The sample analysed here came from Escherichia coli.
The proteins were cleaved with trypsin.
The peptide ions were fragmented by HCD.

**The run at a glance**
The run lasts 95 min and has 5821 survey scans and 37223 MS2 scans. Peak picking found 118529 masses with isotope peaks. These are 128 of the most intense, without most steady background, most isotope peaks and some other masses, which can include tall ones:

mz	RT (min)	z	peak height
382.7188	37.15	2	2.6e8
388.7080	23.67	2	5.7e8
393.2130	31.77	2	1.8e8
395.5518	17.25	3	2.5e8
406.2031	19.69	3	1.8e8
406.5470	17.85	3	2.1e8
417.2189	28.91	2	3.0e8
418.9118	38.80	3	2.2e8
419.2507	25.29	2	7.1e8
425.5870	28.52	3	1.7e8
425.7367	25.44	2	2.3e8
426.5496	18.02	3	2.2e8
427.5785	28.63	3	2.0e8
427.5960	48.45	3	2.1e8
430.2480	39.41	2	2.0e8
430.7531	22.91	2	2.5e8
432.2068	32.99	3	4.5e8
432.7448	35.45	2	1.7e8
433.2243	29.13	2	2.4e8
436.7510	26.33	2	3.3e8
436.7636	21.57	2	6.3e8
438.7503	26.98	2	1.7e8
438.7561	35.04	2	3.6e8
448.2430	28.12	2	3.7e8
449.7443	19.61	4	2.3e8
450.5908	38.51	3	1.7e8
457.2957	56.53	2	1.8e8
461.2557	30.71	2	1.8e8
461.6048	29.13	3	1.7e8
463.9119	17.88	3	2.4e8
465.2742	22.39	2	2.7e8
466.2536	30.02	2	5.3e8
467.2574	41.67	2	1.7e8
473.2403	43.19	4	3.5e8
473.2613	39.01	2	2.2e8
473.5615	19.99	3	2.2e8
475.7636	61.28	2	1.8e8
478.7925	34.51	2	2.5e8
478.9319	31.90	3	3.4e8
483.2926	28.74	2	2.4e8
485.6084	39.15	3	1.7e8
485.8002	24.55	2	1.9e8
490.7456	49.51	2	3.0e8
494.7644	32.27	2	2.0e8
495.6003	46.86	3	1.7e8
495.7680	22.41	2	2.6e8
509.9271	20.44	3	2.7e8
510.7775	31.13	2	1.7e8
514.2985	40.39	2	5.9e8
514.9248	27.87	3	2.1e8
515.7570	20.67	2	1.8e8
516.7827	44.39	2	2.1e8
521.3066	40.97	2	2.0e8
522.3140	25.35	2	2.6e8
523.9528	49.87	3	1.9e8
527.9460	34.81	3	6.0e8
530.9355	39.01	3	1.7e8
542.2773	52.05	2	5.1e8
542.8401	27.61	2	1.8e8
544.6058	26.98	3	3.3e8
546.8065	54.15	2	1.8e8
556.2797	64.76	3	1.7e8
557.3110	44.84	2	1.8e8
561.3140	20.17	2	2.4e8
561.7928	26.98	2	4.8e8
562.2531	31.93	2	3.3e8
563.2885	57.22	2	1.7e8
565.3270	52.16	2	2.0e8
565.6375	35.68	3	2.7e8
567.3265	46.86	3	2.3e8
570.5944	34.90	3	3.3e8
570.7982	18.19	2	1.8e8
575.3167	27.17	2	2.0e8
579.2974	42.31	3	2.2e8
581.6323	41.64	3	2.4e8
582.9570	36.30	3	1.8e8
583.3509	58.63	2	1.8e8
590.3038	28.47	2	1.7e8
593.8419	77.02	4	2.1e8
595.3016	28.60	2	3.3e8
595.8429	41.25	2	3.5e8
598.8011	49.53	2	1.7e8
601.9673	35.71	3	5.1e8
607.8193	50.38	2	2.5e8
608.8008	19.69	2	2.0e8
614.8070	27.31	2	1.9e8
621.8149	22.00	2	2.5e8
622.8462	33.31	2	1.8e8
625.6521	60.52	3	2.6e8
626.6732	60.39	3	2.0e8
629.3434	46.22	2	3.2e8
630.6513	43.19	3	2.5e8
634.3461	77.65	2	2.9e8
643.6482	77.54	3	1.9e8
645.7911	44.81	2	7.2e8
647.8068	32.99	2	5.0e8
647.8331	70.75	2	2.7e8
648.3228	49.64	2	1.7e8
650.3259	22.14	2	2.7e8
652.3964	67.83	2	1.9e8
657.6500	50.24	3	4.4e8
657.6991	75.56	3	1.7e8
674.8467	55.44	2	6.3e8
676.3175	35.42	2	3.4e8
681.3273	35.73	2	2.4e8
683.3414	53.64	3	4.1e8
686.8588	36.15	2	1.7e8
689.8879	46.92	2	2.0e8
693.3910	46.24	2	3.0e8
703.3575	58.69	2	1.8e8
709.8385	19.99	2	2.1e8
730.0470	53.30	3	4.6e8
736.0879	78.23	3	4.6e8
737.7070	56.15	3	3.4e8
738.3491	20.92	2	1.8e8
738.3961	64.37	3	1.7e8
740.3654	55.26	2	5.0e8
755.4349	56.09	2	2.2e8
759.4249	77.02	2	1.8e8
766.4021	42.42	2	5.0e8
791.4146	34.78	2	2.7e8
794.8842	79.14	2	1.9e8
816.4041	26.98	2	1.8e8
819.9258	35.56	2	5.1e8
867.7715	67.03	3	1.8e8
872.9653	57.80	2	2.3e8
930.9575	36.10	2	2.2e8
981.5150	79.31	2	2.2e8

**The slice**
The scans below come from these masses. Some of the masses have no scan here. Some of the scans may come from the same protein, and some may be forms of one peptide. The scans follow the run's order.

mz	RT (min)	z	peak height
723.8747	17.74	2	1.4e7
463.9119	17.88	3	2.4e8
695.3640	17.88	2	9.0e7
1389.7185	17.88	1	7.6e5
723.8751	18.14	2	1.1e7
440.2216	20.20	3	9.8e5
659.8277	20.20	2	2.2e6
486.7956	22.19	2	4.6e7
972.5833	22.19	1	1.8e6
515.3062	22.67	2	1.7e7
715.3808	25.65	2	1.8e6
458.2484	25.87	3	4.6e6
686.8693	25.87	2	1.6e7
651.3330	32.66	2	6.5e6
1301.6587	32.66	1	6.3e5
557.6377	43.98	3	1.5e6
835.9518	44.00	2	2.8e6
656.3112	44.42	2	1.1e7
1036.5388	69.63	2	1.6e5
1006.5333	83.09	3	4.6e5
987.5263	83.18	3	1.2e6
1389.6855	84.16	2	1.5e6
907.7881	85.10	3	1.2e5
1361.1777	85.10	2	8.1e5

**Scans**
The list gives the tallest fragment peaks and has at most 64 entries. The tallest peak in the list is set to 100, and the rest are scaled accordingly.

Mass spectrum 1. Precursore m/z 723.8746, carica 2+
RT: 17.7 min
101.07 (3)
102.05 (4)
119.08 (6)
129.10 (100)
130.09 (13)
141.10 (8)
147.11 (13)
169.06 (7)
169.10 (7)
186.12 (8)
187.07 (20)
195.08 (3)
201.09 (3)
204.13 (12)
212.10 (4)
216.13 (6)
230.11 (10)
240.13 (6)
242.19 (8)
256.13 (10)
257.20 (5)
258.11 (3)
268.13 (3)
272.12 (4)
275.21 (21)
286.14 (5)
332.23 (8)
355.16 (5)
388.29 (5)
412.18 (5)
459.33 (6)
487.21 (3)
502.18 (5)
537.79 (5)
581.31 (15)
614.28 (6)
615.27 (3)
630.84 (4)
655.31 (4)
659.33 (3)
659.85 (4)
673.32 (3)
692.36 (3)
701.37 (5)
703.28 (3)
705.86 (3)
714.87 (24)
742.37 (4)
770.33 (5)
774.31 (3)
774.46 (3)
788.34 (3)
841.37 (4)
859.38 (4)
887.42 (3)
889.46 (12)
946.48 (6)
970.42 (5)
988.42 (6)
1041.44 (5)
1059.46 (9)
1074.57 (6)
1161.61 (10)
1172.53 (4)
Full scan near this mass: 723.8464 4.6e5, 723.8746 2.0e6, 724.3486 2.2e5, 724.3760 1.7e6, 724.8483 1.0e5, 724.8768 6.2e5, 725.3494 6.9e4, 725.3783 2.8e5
Fragment ions: 129.10 y1-H2O, 714.87 prec-H2O++, 275.21 y2, 187.07 b2, 581.31 y10++, 147.11 y1, 130.09 y1-NH3, 889.46 y8, 1161.61 y10, 1059.46 b10, 242.19 int(LK), 169.06 b2-H2O, 1074.57 y9, 459.33 y4, 988.42 b9, 1041.44 b10-H2O, 537.79 y9++, 970.42 b9-H2O, 770.33 b7-H2O, 355.16 b4-H2O, 388.29 y3, 286.14 b3, 257.20 y2-H2O, 630.84 y11++, 1172.53 b11, 841.37 b8-H2O, 102.05 a1, 655.31 b6-H2O, 859.38 b8, 272.12 int(AEA), 268.13 b3-H2O, 487.21 int(K[+57.0215]DDA), 673.32 b6, 788.34 b7, 201.09 int(AE)
Sequences that fit:
  EGVSK[+57.0215]DDAEALKK (prob. 55%)
  EGVSKD[+57.0215]DAEALKK (prob. 20%)
These differ only in where the modification sits.

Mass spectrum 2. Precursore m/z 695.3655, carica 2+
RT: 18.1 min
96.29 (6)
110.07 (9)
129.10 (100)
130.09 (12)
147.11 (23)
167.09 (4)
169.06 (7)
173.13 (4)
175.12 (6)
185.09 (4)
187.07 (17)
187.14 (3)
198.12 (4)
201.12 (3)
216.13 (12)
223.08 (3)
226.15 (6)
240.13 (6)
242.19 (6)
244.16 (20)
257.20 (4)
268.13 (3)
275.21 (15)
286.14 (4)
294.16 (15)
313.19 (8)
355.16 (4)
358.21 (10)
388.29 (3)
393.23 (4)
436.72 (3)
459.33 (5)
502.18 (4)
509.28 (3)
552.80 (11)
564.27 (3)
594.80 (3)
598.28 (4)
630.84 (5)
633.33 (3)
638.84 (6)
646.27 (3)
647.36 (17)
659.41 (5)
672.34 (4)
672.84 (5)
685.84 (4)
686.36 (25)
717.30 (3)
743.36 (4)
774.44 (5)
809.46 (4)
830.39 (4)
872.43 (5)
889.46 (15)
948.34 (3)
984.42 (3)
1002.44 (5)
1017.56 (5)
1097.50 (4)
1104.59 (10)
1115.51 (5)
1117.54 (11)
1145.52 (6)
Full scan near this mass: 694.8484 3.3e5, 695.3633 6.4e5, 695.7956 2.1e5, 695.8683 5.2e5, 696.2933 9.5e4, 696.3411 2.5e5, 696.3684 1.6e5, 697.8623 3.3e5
Fragment ions: 129.10 y1-H2O, 686.36 prec-H2O++, 147.11 y1, 187.07 b2, 275.21 y2, 889.46 y8, 130.09 y1-NH3, 552.80 y10++, 1104.59 y10, 169.06 b2-H2O, 459.33 y4, 1002.44 b10, 659.41 y6, 1115.51 b11, 630.84 y12++, 1017.56 y9, 872.43 y8-NH3, 774.44 y7, 257.20 y2-H2O, 598.28 b6-H2O, 286.14 b3, 1097.50 b11-H2O, 355.16 b4-H2O, 268.13 b3-H2O, 984.42 b10-H2O, 388.29 y3, 509.28 y9++, 436.72 y8-NH3++
Sequences that fit:
  EGVSKDDAEALKK (prob. 99%)

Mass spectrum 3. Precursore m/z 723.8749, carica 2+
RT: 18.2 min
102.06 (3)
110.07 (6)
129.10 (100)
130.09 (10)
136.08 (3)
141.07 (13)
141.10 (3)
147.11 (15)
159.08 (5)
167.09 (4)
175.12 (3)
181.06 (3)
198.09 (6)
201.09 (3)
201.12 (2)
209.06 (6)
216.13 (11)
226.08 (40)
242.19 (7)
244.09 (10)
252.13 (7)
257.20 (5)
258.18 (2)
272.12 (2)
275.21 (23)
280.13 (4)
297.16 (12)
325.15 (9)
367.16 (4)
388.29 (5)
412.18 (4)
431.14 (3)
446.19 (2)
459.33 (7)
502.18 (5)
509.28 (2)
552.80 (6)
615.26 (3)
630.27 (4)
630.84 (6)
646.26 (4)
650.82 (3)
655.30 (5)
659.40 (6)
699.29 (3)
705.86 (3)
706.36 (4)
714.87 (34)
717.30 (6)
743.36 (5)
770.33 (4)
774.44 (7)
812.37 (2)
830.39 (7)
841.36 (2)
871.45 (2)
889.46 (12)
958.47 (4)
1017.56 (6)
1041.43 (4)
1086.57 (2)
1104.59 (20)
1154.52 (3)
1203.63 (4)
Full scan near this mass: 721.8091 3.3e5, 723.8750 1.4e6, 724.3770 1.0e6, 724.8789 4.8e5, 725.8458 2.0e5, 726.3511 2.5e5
Against scan 2, this peptide measures about 57.02 Da heavier. Recurring here: that scan's y6, y7, y8, y9, y9++, y10, y10++ and y12++. Shifted by that mass: scan 2's b2 to 244.09.
Fragment ions: 129.10 y1-H2O, 226.08 b2-H2O, 714.87 prec-H2O++, 275.21 y2, 1104.59 y10, 147.11 y1, 889.46 y8, 216.13 int(SK), 130.09 y1-NH3, 244.09 b2, 325.15 b3-H2O, 459.33 y4, 242.19 int(LK), 774.44 y7, 1017.56 y9, 659.40 y6, 630.84 y12++, 552.80 y10++, 655.30 b6-H2O, 159.08 a1, 388.29 y3, 257.20 y2-H2O, 770.33 b7-H2O, 1041.43 b10-H2O, 412.18 b4-H2O, 1154.52 b11-H2O, 650.82 b12++, 102.06 imm(E), 201.09 int(AE), 431.14 int(DDAE), 272.12 int(AEA), 446.19 int(SKDD), 871.45 y8-H2O, 841.36 b8-H2O, 509.28 y9++, 258.18 y2-NH3, 1086.57 y10-H2O
Sequences that fit:
  [+57.0215]-EGVSKDDAEALKK (prob. 60%)
  E[+57.0215]GVSKDDAEALKK (prob. 25%)
These differ only in where the modification sits.

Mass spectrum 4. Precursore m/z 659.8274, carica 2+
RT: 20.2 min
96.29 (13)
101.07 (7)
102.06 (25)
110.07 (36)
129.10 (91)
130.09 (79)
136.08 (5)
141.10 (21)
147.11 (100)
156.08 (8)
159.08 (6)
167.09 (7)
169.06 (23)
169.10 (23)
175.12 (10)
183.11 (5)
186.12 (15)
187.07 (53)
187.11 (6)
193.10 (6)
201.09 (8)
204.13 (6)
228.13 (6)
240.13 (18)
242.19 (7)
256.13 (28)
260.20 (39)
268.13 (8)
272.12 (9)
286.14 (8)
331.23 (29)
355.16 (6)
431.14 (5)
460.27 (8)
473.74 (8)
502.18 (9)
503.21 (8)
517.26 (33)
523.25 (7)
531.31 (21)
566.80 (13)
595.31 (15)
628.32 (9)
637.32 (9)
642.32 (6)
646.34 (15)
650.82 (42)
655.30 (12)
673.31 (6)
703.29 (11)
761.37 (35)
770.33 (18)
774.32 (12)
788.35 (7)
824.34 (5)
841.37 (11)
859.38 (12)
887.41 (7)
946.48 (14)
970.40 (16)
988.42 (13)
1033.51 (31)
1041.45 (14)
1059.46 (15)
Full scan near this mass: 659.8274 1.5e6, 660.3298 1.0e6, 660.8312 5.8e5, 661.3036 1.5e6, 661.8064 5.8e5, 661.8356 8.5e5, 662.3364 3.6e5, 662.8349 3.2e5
Compared with scan 2, this peptide measures about 71.08 Da lighter. The peaks in common include that scan's b2, b3 and y1. Moved by the same mass, divided by the ion's charge: scan 2's y9 to 946.48 (y8 here), y9++ to 473.74 (y8++ here), y10 to 1033.51 (y9 here), y10++ to 517.26 (y9++ here), y12++ to 595.31 (y11++ here).
Fragment ions: 147.11 y1, 129.10 y1-H2O, 130.09 y1-NH3, 187.07 b2, 650.82 prec-H2O++, 260.20 y2, 761.37 y7, 517.26 y9++, 1033.51 y9, 331.23 y3, 102.06 a1, 169.10 int(VS-H2O), 169.06 b2-H2O, 531.31 y5, 770.33 b7-H2O, 970.40 b9-H2O, 1059.46 b10, 646.34 y6, 595.31 y11++, 946.48 y8, 1041.45 b10-H2O, 988.42 b9, 566.80 y10++, 655.30 b6-H2O, 859.38 b8, 841.37 b8-H2O, 272.12 int(AEA), 503.21 int(SK[+57.0215]DD), 201.09 int(AE), 460.27 y4, 268.13 b3-H2O, 473.74 y8++, 286.14 b3, 242.19 y2-H2O, 788.35 b7, 159.08 a2, 355.16 b4-H2O, 673.31 b6, 187.11 int(VS), 431.14 int(DDAE)
Sequences that fit:
  EGVSK[+57.0215]DDAEALK (prob. 90%)

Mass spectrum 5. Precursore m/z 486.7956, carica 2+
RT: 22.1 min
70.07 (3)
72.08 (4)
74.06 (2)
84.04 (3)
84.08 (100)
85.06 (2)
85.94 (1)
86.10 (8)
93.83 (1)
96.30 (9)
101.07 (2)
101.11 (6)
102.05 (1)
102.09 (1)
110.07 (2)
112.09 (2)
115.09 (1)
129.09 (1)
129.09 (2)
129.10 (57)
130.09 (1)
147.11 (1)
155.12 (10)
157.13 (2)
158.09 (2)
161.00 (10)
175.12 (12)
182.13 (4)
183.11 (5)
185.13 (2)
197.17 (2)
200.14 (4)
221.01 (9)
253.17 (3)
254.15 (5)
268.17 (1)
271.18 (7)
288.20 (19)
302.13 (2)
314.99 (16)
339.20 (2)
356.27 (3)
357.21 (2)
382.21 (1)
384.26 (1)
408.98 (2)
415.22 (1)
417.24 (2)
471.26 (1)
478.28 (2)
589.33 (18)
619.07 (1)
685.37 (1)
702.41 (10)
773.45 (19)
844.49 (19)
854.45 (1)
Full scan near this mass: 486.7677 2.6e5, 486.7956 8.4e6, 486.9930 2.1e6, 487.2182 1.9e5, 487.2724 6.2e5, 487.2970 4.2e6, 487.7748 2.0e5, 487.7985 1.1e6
Fragment ions: 84.08 imm(K-NH3), 844.49 y8, 773.45 y7, 288.20 y2, 589.33 y5, 175.12 y1, 702.41 y6, 86.10 imm(L/I), 271.18 b3, 101.11 a1, 254.15 b3-NH3, 183.11 b2-NH3, 200.14 b2, 182.13 b2-H2O, 253.17 b3-H2O, 356.27 a4, 84.04 imm(E-H2O), 302.13 int(TAE), 74.06 imm(T), 357.21 int(AAIT), 112.09 imm(R-NH3), 158.09 y1-NH3, 478.28 prec-NH3++, 417.24 y3, 415.22 int(ITAE), 102.05 imm(E), 384.26 b4, 471.26 y4-NH3
Sequences that fit:
  KAAITAEIR (prob. 99%)

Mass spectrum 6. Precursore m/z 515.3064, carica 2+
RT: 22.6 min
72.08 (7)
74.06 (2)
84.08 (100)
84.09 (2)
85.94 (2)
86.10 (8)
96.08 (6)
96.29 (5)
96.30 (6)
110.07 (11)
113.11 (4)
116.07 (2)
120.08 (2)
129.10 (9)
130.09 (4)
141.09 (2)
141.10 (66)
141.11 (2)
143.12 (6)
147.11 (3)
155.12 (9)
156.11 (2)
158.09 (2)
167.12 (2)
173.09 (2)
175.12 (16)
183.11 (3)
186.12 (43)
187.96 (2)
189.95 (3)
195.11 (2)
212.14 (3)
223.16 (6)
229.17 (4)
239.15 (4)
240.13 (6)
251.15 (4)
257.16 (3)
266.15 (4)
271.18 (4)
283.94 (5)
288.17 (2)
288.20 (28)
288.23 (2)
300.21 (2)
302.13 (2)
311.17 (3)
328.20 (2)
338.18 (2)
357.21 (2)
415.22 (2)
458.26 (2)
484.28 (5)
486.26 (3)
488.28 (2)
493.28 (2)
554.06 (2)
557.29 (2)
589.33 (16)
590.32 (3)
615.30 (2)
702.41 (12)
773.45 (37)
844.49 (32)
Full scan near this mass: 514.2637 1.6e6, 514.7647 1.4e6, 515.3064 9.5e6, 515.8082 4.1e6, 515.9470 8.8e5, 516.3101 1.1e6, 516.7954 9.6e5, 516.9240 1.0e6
Compared with scan 5, this peptide measures about 57.02 Da heavier. Recurring here: that scan's y1, y2, y5, y6, y7 and y8. Shifted by that mass: that scan's b2 to 257.16, b3 to 328.20.
Fragment ions: 84.08 imm(K-NH3), 186.12 b1, 773.45 y7, 844.49 y8, 288.20 y2, 175.12 y1, 589.33 y5, 702.41 y6, 86.10 imm(L/I), 240.13 b2-NH3, 271.18 y2-NH3, 239.15 b2-H2O, 229.17 a2, 257.16 b2, 311.17 b3-NH3, 212.14 b4-H2O++, 173.09 int(TA), 488.28 y4, 357.21 int(AAIT), 74.06 imm(T), 302.13 int(TAE), 158.09 y1-NH3, 328.20 b3, 300.21 a3, 415.22 int(ITAE)
Sequences that fit:
  [+57.0215]-KAAITAEIR (prob. 60%)
  K[+57.0215]AAITAEIR (prob. 25%)
These differ only in where the modification sits.

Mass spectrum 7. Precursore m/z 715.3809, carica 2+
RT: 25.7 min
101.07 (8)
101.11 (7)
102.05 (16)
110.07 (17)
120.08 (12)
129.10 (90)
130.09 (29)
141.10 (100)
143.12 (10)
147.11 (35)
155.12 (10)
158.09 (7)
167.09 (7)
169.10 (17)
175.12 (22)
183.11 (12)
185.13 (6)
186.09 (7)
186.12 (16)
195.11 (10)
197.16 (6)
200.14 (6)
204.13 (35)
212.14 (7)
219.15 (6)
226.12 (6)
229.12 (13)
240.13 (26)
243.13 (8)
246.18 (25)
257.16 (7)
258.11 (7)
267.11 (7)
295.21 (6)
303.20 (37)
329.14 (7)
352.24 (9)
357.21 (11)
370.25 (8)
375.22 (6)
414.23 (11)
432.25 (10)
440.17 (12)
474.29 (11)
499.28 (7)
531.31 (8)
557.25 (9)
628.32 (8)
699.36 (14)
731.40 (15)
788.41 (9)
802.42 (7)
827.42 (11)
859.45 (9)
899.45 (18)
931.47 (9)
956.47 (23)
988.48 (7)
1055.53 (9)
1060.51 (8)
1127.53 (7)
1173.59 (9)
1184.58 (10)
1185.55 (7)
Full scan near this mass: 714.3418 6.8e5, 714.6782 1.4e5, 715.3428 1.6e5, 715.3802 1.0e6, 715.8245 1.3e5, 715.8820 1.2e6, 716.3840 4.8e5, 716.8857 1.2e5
Fragment ions: 129.10 y1-H2O, 147.11 y1, 130.09 y1-NH3, 240.13 b2-NH3, 246.18 y2, 956.47 b9, 102.05 imm(E), 186.12 b1, 731.40 y7, 699.36 b6, 357.21 y3-H2O, 827.42 b8, 474.29 y4, 1184.58 b11, 1173.59 y11, 352.24 b3-H2O, 1055.53 b10, 931.47 y9, 1060.51 y10, 370.25 b3, 101.11 imm(K), 802.42 y8, 258.11 int(EAG), 329.14 int(EAGA), 257.16 b2, 499.28 b4, 375.22 y3
Sequences that fit:
  [+57.0215]-KALEEAGAEVEVK (prob. 55%)
  K[+57.0215]ALEEAGAEVEVK (prob. 35%)
These differ only in where the modification sits.

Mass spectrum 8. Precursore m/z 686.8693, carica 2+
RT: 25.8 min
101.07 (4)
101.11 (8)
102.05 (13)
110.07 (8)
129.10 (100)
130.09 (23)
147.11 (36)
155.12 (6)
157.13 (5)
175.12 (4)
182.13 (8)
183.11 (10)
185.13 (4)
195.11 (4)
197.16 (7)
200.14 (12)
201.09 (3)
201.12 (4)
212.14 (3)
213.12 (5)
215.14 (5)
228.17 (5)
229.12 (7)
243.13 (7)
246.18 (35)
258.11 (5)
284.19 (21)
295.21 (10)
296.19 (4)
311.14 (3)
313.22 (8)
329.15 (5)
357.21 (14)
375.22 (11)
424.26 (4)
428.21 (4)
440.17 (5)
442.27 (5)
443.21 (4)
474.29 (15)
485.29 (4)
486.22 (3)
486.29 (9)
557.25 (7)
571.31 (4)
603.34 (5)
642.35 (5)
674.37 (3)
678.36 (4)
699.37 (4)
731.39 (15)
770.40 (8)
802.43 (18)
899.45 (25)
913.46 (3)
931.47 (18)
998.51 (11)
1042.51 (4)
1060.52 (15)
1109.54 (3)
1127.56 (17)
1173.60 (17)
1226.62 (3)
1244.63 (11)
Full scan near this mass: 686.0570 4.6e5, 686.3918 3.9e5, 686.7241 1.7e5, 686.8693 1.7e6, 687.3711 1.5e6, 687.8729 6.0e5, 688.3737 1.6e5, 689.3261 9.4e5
Fragment ions: 129.10 y1-H2O, 147.11 y1, 246.18 y2, 899.45 b9, 130.09 y1-NH3, 931.47 y9, 802.43 y8, 1127.56 b11, 1173.60 y11, 1060.52 y10, 474.29 y4, 731.39 y7, 357.21 y3-H2O, 102.05 imm(E), 200.14 b2, 375.22 y3, 998.51 b10, 1244.63 y12, 295.21 b3-H2O, 183.11 b2-NH3, 313.22 b3, 770.40 b8, 182.13 b2-H2O, 101.11 a1, 229.12 int(EV), 243.13 int(LE), 157.13 int(AL-CO), 603.34 y5, 215.14 int(LE-CO), 642.35 b6, 442.27 b4, 228.17 y2-H2O, 258.11 int(EAG), 329.15 int(EAGA), 678.36 prec-NH3++, 424.26 b4-H2O, 443.21 int(ALEE), 699.37 b7, 185.13 int(AL), 571.31 b5, 1042.51 y10-H2O, 296.19 b3-NH3, 201.12 int(EV-CO), 1226.62 b12, 913.46 y9-H2O, 201.09 int(EA), 674.37 y6, 1109.54 b11-H2O
Sequences that fit:
  KALEEAGAEVEVK (prob. 99%)

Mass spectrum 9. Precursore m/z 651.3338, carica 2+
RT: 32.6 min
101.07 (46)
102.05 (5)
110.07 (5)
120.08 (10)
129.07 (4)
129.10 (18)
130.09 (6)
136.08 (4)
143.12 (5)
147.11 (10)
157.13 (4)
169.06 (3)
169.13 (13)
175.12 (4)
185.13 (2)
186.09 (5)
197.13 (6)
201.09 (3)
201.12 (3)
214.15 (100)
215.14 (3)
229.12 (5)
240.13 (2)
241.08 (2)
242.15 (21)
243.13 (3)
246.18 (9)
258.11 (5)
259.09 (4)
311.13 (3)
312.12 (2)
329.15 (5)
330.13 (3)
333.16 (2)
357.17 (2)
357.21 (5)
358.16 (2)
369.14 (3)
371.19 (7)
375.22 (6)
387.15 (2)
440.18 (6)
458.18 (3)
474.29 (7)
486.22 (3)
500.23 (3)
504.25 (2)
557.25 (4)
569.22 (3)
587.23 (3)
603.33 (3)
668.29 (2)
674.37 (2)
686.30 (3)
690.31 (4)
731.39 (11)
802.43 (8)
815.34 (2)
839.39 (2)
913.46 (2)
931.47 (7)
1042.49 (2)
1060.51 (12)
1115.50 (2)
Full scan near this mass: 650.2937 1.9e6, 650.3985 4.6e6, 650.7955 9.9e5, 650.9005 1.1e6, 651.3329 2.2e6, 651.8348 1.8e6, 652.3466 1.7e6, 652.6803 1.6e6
Against scan 8, this peptide measures about 71.07 Da lighter. Recurring here: that scan's y3, y4, y5, y6, y7, y8, y9 and y10. Shifted by that mass: that scan's b2 to 129.07 (b1 here), b3 to 242.15 (b2 here), b4 to 371.19 (b3 here), b5 to 500.23 (b4 here).
Fragment ions: 214.15 a2, 101.07 a1, 242.15 b2, 129.10 y1-H2O, 1060.51 y10, 731.39 y7, 147.11 y1, 246.18 y2, 802.43 y8, 931.47 y9, 474.29 y4, 371.19 b3, 130.09 y1-NH3, 375.22 y3, 357.21 y3-H2O, 102.05 imm(E), 229.12 int(EV), 258.11 int(EAG), 329.15 int(EAGA), 129.07 b1, 259.09 int(EE), 243.13 int(LE), 201.09 int(EA), 603.33 y5, 330.13 int(EEA), 215.14 int(LE-CO), 500.23 b4, 201.12 int(EV-CO), 312.12 int(EEA-H2O), 358.16 int(EVE), 1042.49 y10-H2O, 387.15 int(EEAG), 357.17 int(GAEV), 674.37 y6, 241.08 int(EE-H2O), 913.46 y9-H2O
Sequences that fit:
  [+57.0215]-ALEEAGAEVEVK (prob. 85%)

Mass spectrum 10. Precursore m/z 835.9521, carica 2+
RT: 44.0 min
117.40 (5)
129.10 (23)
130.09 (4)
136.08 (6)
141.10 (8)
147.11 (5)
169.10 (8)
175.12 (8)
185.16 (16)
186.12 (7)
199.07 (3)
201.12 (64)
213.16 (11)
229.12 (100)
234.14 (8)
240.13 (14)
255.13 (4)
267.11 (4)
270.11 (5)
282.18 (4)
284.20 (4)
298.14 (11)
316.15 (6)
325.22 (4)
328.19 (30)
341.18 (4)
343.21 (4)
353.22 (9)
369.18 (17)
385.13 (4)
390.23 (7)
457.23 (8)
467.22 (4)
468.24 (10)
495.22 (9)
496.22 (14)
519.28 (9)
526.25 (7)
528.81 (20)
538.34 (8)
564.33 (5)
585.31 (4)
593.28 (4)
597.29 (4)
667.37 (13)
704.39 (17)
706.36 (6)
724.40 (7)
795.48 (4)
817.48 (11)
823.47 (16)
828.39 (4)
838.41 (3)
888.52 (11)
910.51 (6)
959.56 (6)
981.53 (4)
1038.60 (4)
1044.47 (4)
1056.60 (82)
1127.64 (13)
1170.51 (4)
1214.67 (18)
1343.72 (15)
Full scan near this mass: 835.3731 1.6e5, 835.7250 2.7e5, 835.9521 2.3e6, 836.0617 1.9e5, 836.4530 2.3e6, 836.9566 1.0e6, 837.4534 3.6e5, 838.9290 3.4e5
Fragment ions: 229.12 b2, 1056.60 y10, 201.12 a2, 328.19 b3, 129.10 y1-H2O, 528.81 y10++, 1214.67 y12, 704.39 y6, 185.16 int(LV-CO), 1343.72 y13, 240.13 int(APA), 667.37 int(PAALK[+57.0215]E), 1127.64 y11, 298.14 int(VES-H2O), 213.16 int(LV), 888.52 y8, 817.48 y7, 353.22 int(PAAL), 519.28 y5, 234.14 y2, 141.10 int(AP-CO), 457.23 b4, 169.10 int(AP), 390.23 y4, 526.25 b5-H2O, 959.56 y9, 316.15 int(VES), 564.33 y11++, 147.11 y1, 1038.60 y10-H2O, 597.29 b6-H2O, 130.09 y1-NH3
Sequences that fit:
  DLVESAPAALK[+57.0215]EGVSK (prob. 90%)

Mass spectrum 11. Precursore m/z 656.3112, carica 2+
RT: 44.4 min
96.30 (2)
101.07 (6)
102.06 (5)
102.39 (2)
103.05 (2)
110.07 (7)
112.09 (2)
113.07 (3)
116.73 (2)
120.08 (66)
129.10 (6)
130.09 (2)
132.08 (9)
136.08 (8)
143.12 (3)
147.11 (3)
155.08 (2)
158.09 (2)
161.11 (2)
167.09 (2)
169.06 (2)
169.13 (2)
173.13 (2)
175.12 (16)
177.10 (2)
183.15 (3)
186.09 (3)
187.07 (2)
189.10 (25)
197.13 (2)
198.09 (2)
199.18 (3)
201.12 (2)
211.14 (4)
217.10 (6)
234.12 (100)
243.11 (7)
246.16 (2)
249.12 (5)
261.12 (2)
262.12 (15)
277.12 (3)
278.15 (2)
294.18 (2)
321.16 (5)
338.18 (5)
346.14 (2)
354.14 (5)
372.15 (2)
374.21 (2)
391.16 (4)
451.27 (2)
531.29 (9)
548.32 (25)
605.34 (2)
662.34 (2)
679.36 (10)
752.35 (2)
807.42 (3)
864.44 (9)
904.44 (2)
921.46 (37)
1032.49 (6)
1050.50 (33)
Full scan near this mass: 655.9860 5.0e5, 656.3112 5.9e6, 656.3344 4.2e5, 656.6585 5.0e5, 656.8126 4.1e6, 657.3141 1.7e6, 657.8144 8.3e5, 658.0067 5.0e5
Fragment ions: -
Sequences that fit: not identified

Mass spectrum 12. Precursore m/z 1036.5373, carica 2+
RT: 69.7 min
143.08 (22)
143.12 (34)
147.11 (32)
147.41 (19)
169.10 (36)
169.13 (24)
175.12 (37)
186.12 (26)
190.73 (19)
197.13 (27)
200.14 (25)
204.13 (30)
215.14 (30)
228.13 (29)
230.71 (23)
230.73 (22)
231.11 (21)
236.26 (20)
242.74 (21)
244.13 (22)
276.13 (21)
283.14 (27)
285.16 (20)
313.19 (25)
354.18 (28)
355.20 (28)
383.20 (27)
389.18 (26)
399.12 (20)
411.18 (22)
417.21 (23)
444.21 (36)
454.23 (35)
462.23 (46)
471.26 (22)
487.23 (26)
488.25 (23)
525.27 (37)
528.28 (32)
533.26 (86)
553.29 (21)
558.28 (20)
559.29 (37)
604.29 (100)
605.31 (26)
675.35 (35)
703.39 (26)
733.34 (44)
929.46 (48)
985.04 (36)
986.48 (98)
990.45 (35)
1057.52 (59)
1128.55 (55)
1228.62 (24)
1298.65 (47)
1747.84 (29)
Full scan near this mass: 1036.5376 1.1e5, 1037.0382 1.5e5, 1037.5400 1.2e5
Fragment ions: 604.29 y5, 986.48 y9, 1057.52 y10, 1128.55 y11, 929.46 y8, 1298.65 y13, 462.23 y3, 733.34 y6, 444.21 y3-H2O, 675.35 b8, 147.11 y1, 605.31 y12-H2O++, 313.19 int(AAAV), 244.13 int(GVS), 285.16 int(AAAA)
Sequences that fit:
  FGVSAAAAVAVAAGPVEAAE[+57.0215]EK (prob. 25%)
  FGVSAAAAVAVAAGPVEAAEE[+57.0215]K (prob. 25%)
  FGVSAAAAVAVAAGPVEAAEEK[+57.0215] (prob. 20%)
These differ only in where the modification sits.

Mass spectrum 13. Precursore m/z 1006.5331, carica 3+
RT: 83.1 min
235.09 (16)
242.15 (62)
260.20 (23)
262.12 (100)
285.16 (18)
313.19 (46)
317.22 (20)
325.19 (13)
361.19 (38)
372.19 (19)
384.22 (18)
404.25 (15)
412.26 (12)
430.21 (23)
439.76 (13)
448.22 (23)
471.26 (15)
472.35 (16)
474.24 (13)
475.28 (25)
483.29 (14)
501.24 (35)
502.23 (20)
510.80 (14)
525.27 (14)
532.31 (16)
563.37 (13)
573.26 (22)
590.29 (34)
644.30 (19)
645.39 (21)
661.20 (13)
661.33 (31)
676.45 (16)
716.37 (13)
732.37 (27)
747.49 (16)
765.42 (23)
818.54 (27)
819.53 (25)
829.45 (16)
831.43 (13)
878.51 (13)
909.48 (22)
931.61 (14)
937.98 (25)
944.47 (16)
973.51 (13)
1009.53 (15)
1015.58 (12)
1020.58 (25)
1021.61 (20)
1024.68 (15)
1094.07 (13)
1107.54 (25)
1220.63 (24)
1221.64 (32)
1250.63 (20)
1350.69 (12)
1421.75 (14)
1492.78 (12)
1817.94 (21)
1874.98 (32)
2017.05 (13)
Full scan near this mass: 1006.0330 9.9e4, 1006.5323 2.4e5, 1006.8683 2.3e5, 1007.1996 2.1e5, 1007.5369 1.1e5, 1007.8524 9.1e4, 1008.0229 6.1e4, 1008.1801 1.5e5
Fragment ions: 262.12 b2, 242.15 int(AAV), 313.19 int(AAAV), 361.19 b3, 501.24 b5-H2O, 590.29 b6, 1874.98 y17, 661.33 b7, 732.37 b8, 937.98 y17++, 430.21 b4-H2O, 448.22 b4, 260.20 y2, 909.48 y16++, 1817.94 y16, 285.16 int(AAAA), 472.35 y4, 1421.75 y12, 1094.07 y21++, 2017.05 y19, 325.19 int(AGPV), 831.43 b9, 973.51 y18++, 1492.78 y13, 1350.69 y11
Sequences that fit:
  [+57.0215]-FGVSAAAAVAVAAGPVEAAEEKTEFDVILK (prob. 75%)

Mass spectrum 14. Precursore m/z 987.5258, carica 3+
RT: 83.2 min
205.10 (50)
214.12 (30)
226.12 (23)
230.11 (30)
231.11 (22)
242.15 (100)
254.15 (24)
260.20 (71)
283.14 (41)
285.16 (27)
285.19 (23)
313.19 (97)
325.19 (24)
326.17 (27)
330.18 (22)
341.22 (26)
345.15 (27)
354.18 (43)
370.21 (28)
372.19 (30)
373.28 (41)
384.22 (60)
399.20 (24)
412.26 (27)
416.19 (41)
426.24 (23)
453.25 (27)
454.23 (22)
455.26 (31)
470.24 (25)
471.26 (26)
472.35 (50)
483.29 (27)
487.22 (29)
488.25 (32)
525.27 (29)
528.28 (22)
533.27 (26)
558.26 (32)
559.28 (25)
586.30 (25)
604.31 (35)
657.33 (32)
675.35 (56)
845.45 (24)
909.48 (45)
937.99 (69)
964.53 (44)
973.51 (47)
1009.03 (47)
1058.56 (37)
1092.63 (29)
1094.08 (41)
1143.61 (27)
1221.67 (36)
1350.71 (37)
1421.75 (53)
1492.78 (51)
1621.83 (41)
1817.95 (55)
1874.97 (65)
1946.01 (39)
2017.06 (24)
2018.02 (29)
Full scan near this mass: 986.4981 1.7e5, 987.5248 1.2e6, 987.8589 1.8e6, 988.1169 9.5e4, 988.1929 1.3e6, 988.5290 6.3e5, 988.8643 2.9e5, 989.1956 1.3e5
Fragment ions: 242.15 int(AAV), 313.19 int(AAAV), 260.20 y2, 937.99 y17++, 1874.97 y17, 675.35 b8, 1817.95 y16, 1421.75 y12, 1492.78 y13, 472.35 y4, 205.10 b2, 973.51 y18++, 1009.03 y19++, 909.48 y16++, 964.53 y8, 1621.83 y14, 1094.08 y21++, 373.28 y3, 1946.01 y18, 1058.56 y20++, 1350.71 y11, 1221.67 y10, 604.31 b7, 657.33 b8-H2O, 230.11 int(SAA), 214.12 int(AAA), 1092.63 y9, 285.16 int(AAAA), 1143.61 b14, 326.17 int(PVE), 341.22 int(AVAV), 533.27 b6, 586.30 b7-H2O, 845.45 b10, 254.15 int(GPV), 2017.06 y19, 325.19 int(AGPV), 226.12 int(AGP)
Sequences that fit:
  FGVSAAAAVAVAAGPVEAAEEKTEFDVILK (prob. 99%)

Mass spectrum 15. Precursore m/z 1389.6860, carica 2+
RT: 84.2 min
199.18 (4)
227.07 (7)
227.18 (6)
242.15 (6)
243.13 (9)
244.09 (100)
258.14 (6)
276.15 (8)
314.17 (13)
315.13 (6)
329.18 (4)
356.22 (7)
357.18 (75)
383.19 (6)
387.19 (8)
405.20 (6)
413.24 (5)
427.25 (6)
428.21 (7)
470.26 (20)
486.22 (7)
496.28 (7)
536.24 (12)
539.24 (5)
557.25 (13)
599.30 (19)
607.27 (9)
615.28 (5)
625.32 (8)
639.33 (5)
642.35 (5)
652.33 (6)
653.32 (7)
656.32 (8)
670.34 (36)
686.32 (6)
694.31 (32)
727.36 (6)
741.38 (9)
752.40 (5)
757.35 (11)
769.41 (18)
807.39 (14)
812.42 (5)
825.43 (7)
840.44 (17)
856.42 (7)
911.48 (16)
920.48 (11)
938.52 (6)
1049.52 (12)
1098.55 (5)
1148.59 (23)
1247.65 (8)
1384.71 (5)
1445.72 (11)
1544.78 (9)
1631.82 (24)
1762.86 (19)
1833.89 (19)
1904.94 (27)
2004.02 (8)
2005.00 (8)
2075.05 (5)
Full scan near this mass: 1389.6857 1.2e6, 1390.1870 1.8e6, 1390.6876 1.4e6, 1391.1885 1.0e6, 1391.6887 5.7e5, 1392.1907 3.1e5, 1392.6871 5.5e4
Fragment ions: -
Sequences that fit: none found

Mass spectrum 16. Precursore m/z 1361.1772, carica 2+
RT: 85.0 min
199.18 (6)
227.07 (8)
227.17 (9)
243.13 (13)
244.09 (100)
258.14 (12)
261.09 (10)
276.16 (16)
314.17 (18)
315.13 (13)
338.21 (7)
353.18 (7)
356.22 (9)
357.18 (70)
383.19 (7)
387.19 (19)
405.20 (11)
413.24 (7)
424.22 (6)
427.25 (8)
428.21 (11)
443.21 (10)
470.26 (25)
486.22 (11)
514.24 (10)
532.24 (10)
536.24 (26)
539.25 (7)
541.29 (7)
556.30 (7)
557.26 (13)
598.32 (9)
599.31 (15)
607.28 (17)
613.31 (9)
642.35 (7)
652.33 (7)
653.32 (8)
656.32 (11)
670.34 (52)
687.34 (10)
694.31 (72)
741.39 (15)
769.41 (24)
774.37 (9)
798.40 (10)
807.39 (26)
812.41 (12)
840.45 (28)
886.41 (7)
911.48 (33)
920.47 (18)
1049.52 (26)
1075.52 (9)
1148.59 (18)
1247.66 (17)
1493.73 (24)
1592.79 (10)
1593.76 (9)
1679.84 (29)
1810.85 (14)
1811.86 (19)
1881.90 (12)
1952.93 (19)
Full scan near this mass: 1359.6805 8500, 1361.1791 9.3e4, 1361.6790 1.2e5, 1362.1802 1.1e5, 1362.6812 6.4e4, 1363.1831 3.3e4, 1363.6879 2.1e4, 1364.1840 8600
Fragment ions: 244.09 b2, 694.31 y6, 357.18 b3, 670.34 b6, 911.48 b9, 1679.84 y15, 840.45 b8, 536.24 y4, 807.39 y7, 1049.52 y9, 470.26 b4, 769.41 b7, 1493.73 y13, 1952.93 y18, 1811.86 y16 isotope, 387.19 y3-H2O, 920.47 y8, 1148.59 y10, 314.17 int(IEA), 1247.66 y11, 607.28 y5, 276.16 y2, 599.31 b5, 1810.85 y16, 243.13 int(IE), 258.14 y2-H2O, 1881.90 y17, 405.20 y3, 261.09 int(ME), 443.21 int(DVVE), 1592.79 y14, 356.22 int(IIE), 227.17 int(II), 227.07 b2-NH3, 653.32 b6-NH3, 427.25 int(IIEA), 652.33 b6-H2O, 338.21 int(IIE-H2O), 413.24 int(IEAV), 199.18 int(II-CO)
Sequences that fit:
  DQIIEAVAAMSVMDVVELISAMEEK (prob. 99%)

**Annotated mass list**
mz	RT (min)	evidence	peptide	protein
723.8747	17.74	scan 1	EGVSK[+57.0215]DDAEALKK (uncertain)	rplL, if the peptide is right
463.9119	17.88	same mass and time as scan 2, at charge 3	EGVSKDDAEALKK	rplL
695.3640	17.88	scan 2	EGVSKDDAEALKK	rplL
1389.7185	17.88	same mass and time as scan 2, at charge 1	EGVSKDDAEALKK	rplL
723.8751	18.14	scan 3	[+57.0215]-EGVSKDDAEALKK (site uncertain)	rplL
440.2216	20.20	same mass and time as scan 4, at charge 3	EGVSK[+57.0215]DDAEALK	rplL
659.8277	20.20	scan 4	EGVSK[+57.0215]DDAEALK	rplL
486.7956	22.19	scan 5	KAAITAEIR	rplO
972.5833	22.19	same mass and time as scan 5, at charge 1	KAAITAEIR	rplO
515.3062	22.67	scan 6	[+57.0215]-KAAITAEIR (site uncertain)	rplO
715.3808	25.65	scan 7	[+57.0215]-KALEEAGAEVEVK (site uncertain)	rplL
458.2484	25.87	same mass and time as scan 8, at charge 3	KALEEAGAEVEVK	rplL
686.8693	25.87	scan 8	KALEEAGAEVEVK	rplL
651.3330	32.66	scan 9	[+57.0215]-ALEEAGAEVEVK	rplL
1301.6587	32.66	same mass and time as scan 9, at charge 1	[+57.0215]-ALEEAGAEVEVK	rplL
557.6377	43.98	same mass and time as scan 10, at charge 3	DLVESAPAALK[+57.0215]EGVSK	rplL
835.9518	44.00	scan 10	DLVESAPAALK[+57.0215]EGVSK	rplL
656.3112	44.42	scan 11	unlabelled	-
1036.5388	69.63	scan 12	FGVSAAAAVAVAAGPVEAAE[+57.0215]EK (only a guess)	rplL, if the peptide is right
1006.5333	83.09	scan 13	[+57.0215]-FGVSAAAAVAVAAGPVEAAEEKTEFDVILK (uncertain)	rplL, if the peptide is right
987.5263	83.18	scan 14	FGVSAAAAVAVAAGPVEAAEEKTEFDVILK	rplL
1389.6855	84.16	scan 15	unlabelled	-
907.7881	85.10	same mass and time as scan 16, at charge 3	DQIIEAVAAMSVMDVVELISAMEEK	rplL
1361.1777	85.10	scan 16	DQIIEAVAAMSVMDVVELISAMEEK	rplL

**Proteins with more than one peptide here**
- Scans 2, 3, 4, 7, 8, 9, 10, 14 and 16: 7 peptides of Large ribosomal subunit protein bL12 (rplL, P0A7K4). These scans cover residues 6-60 and 86-121 of its 121 residues. Scans 1, 12 and 13 may belong here too.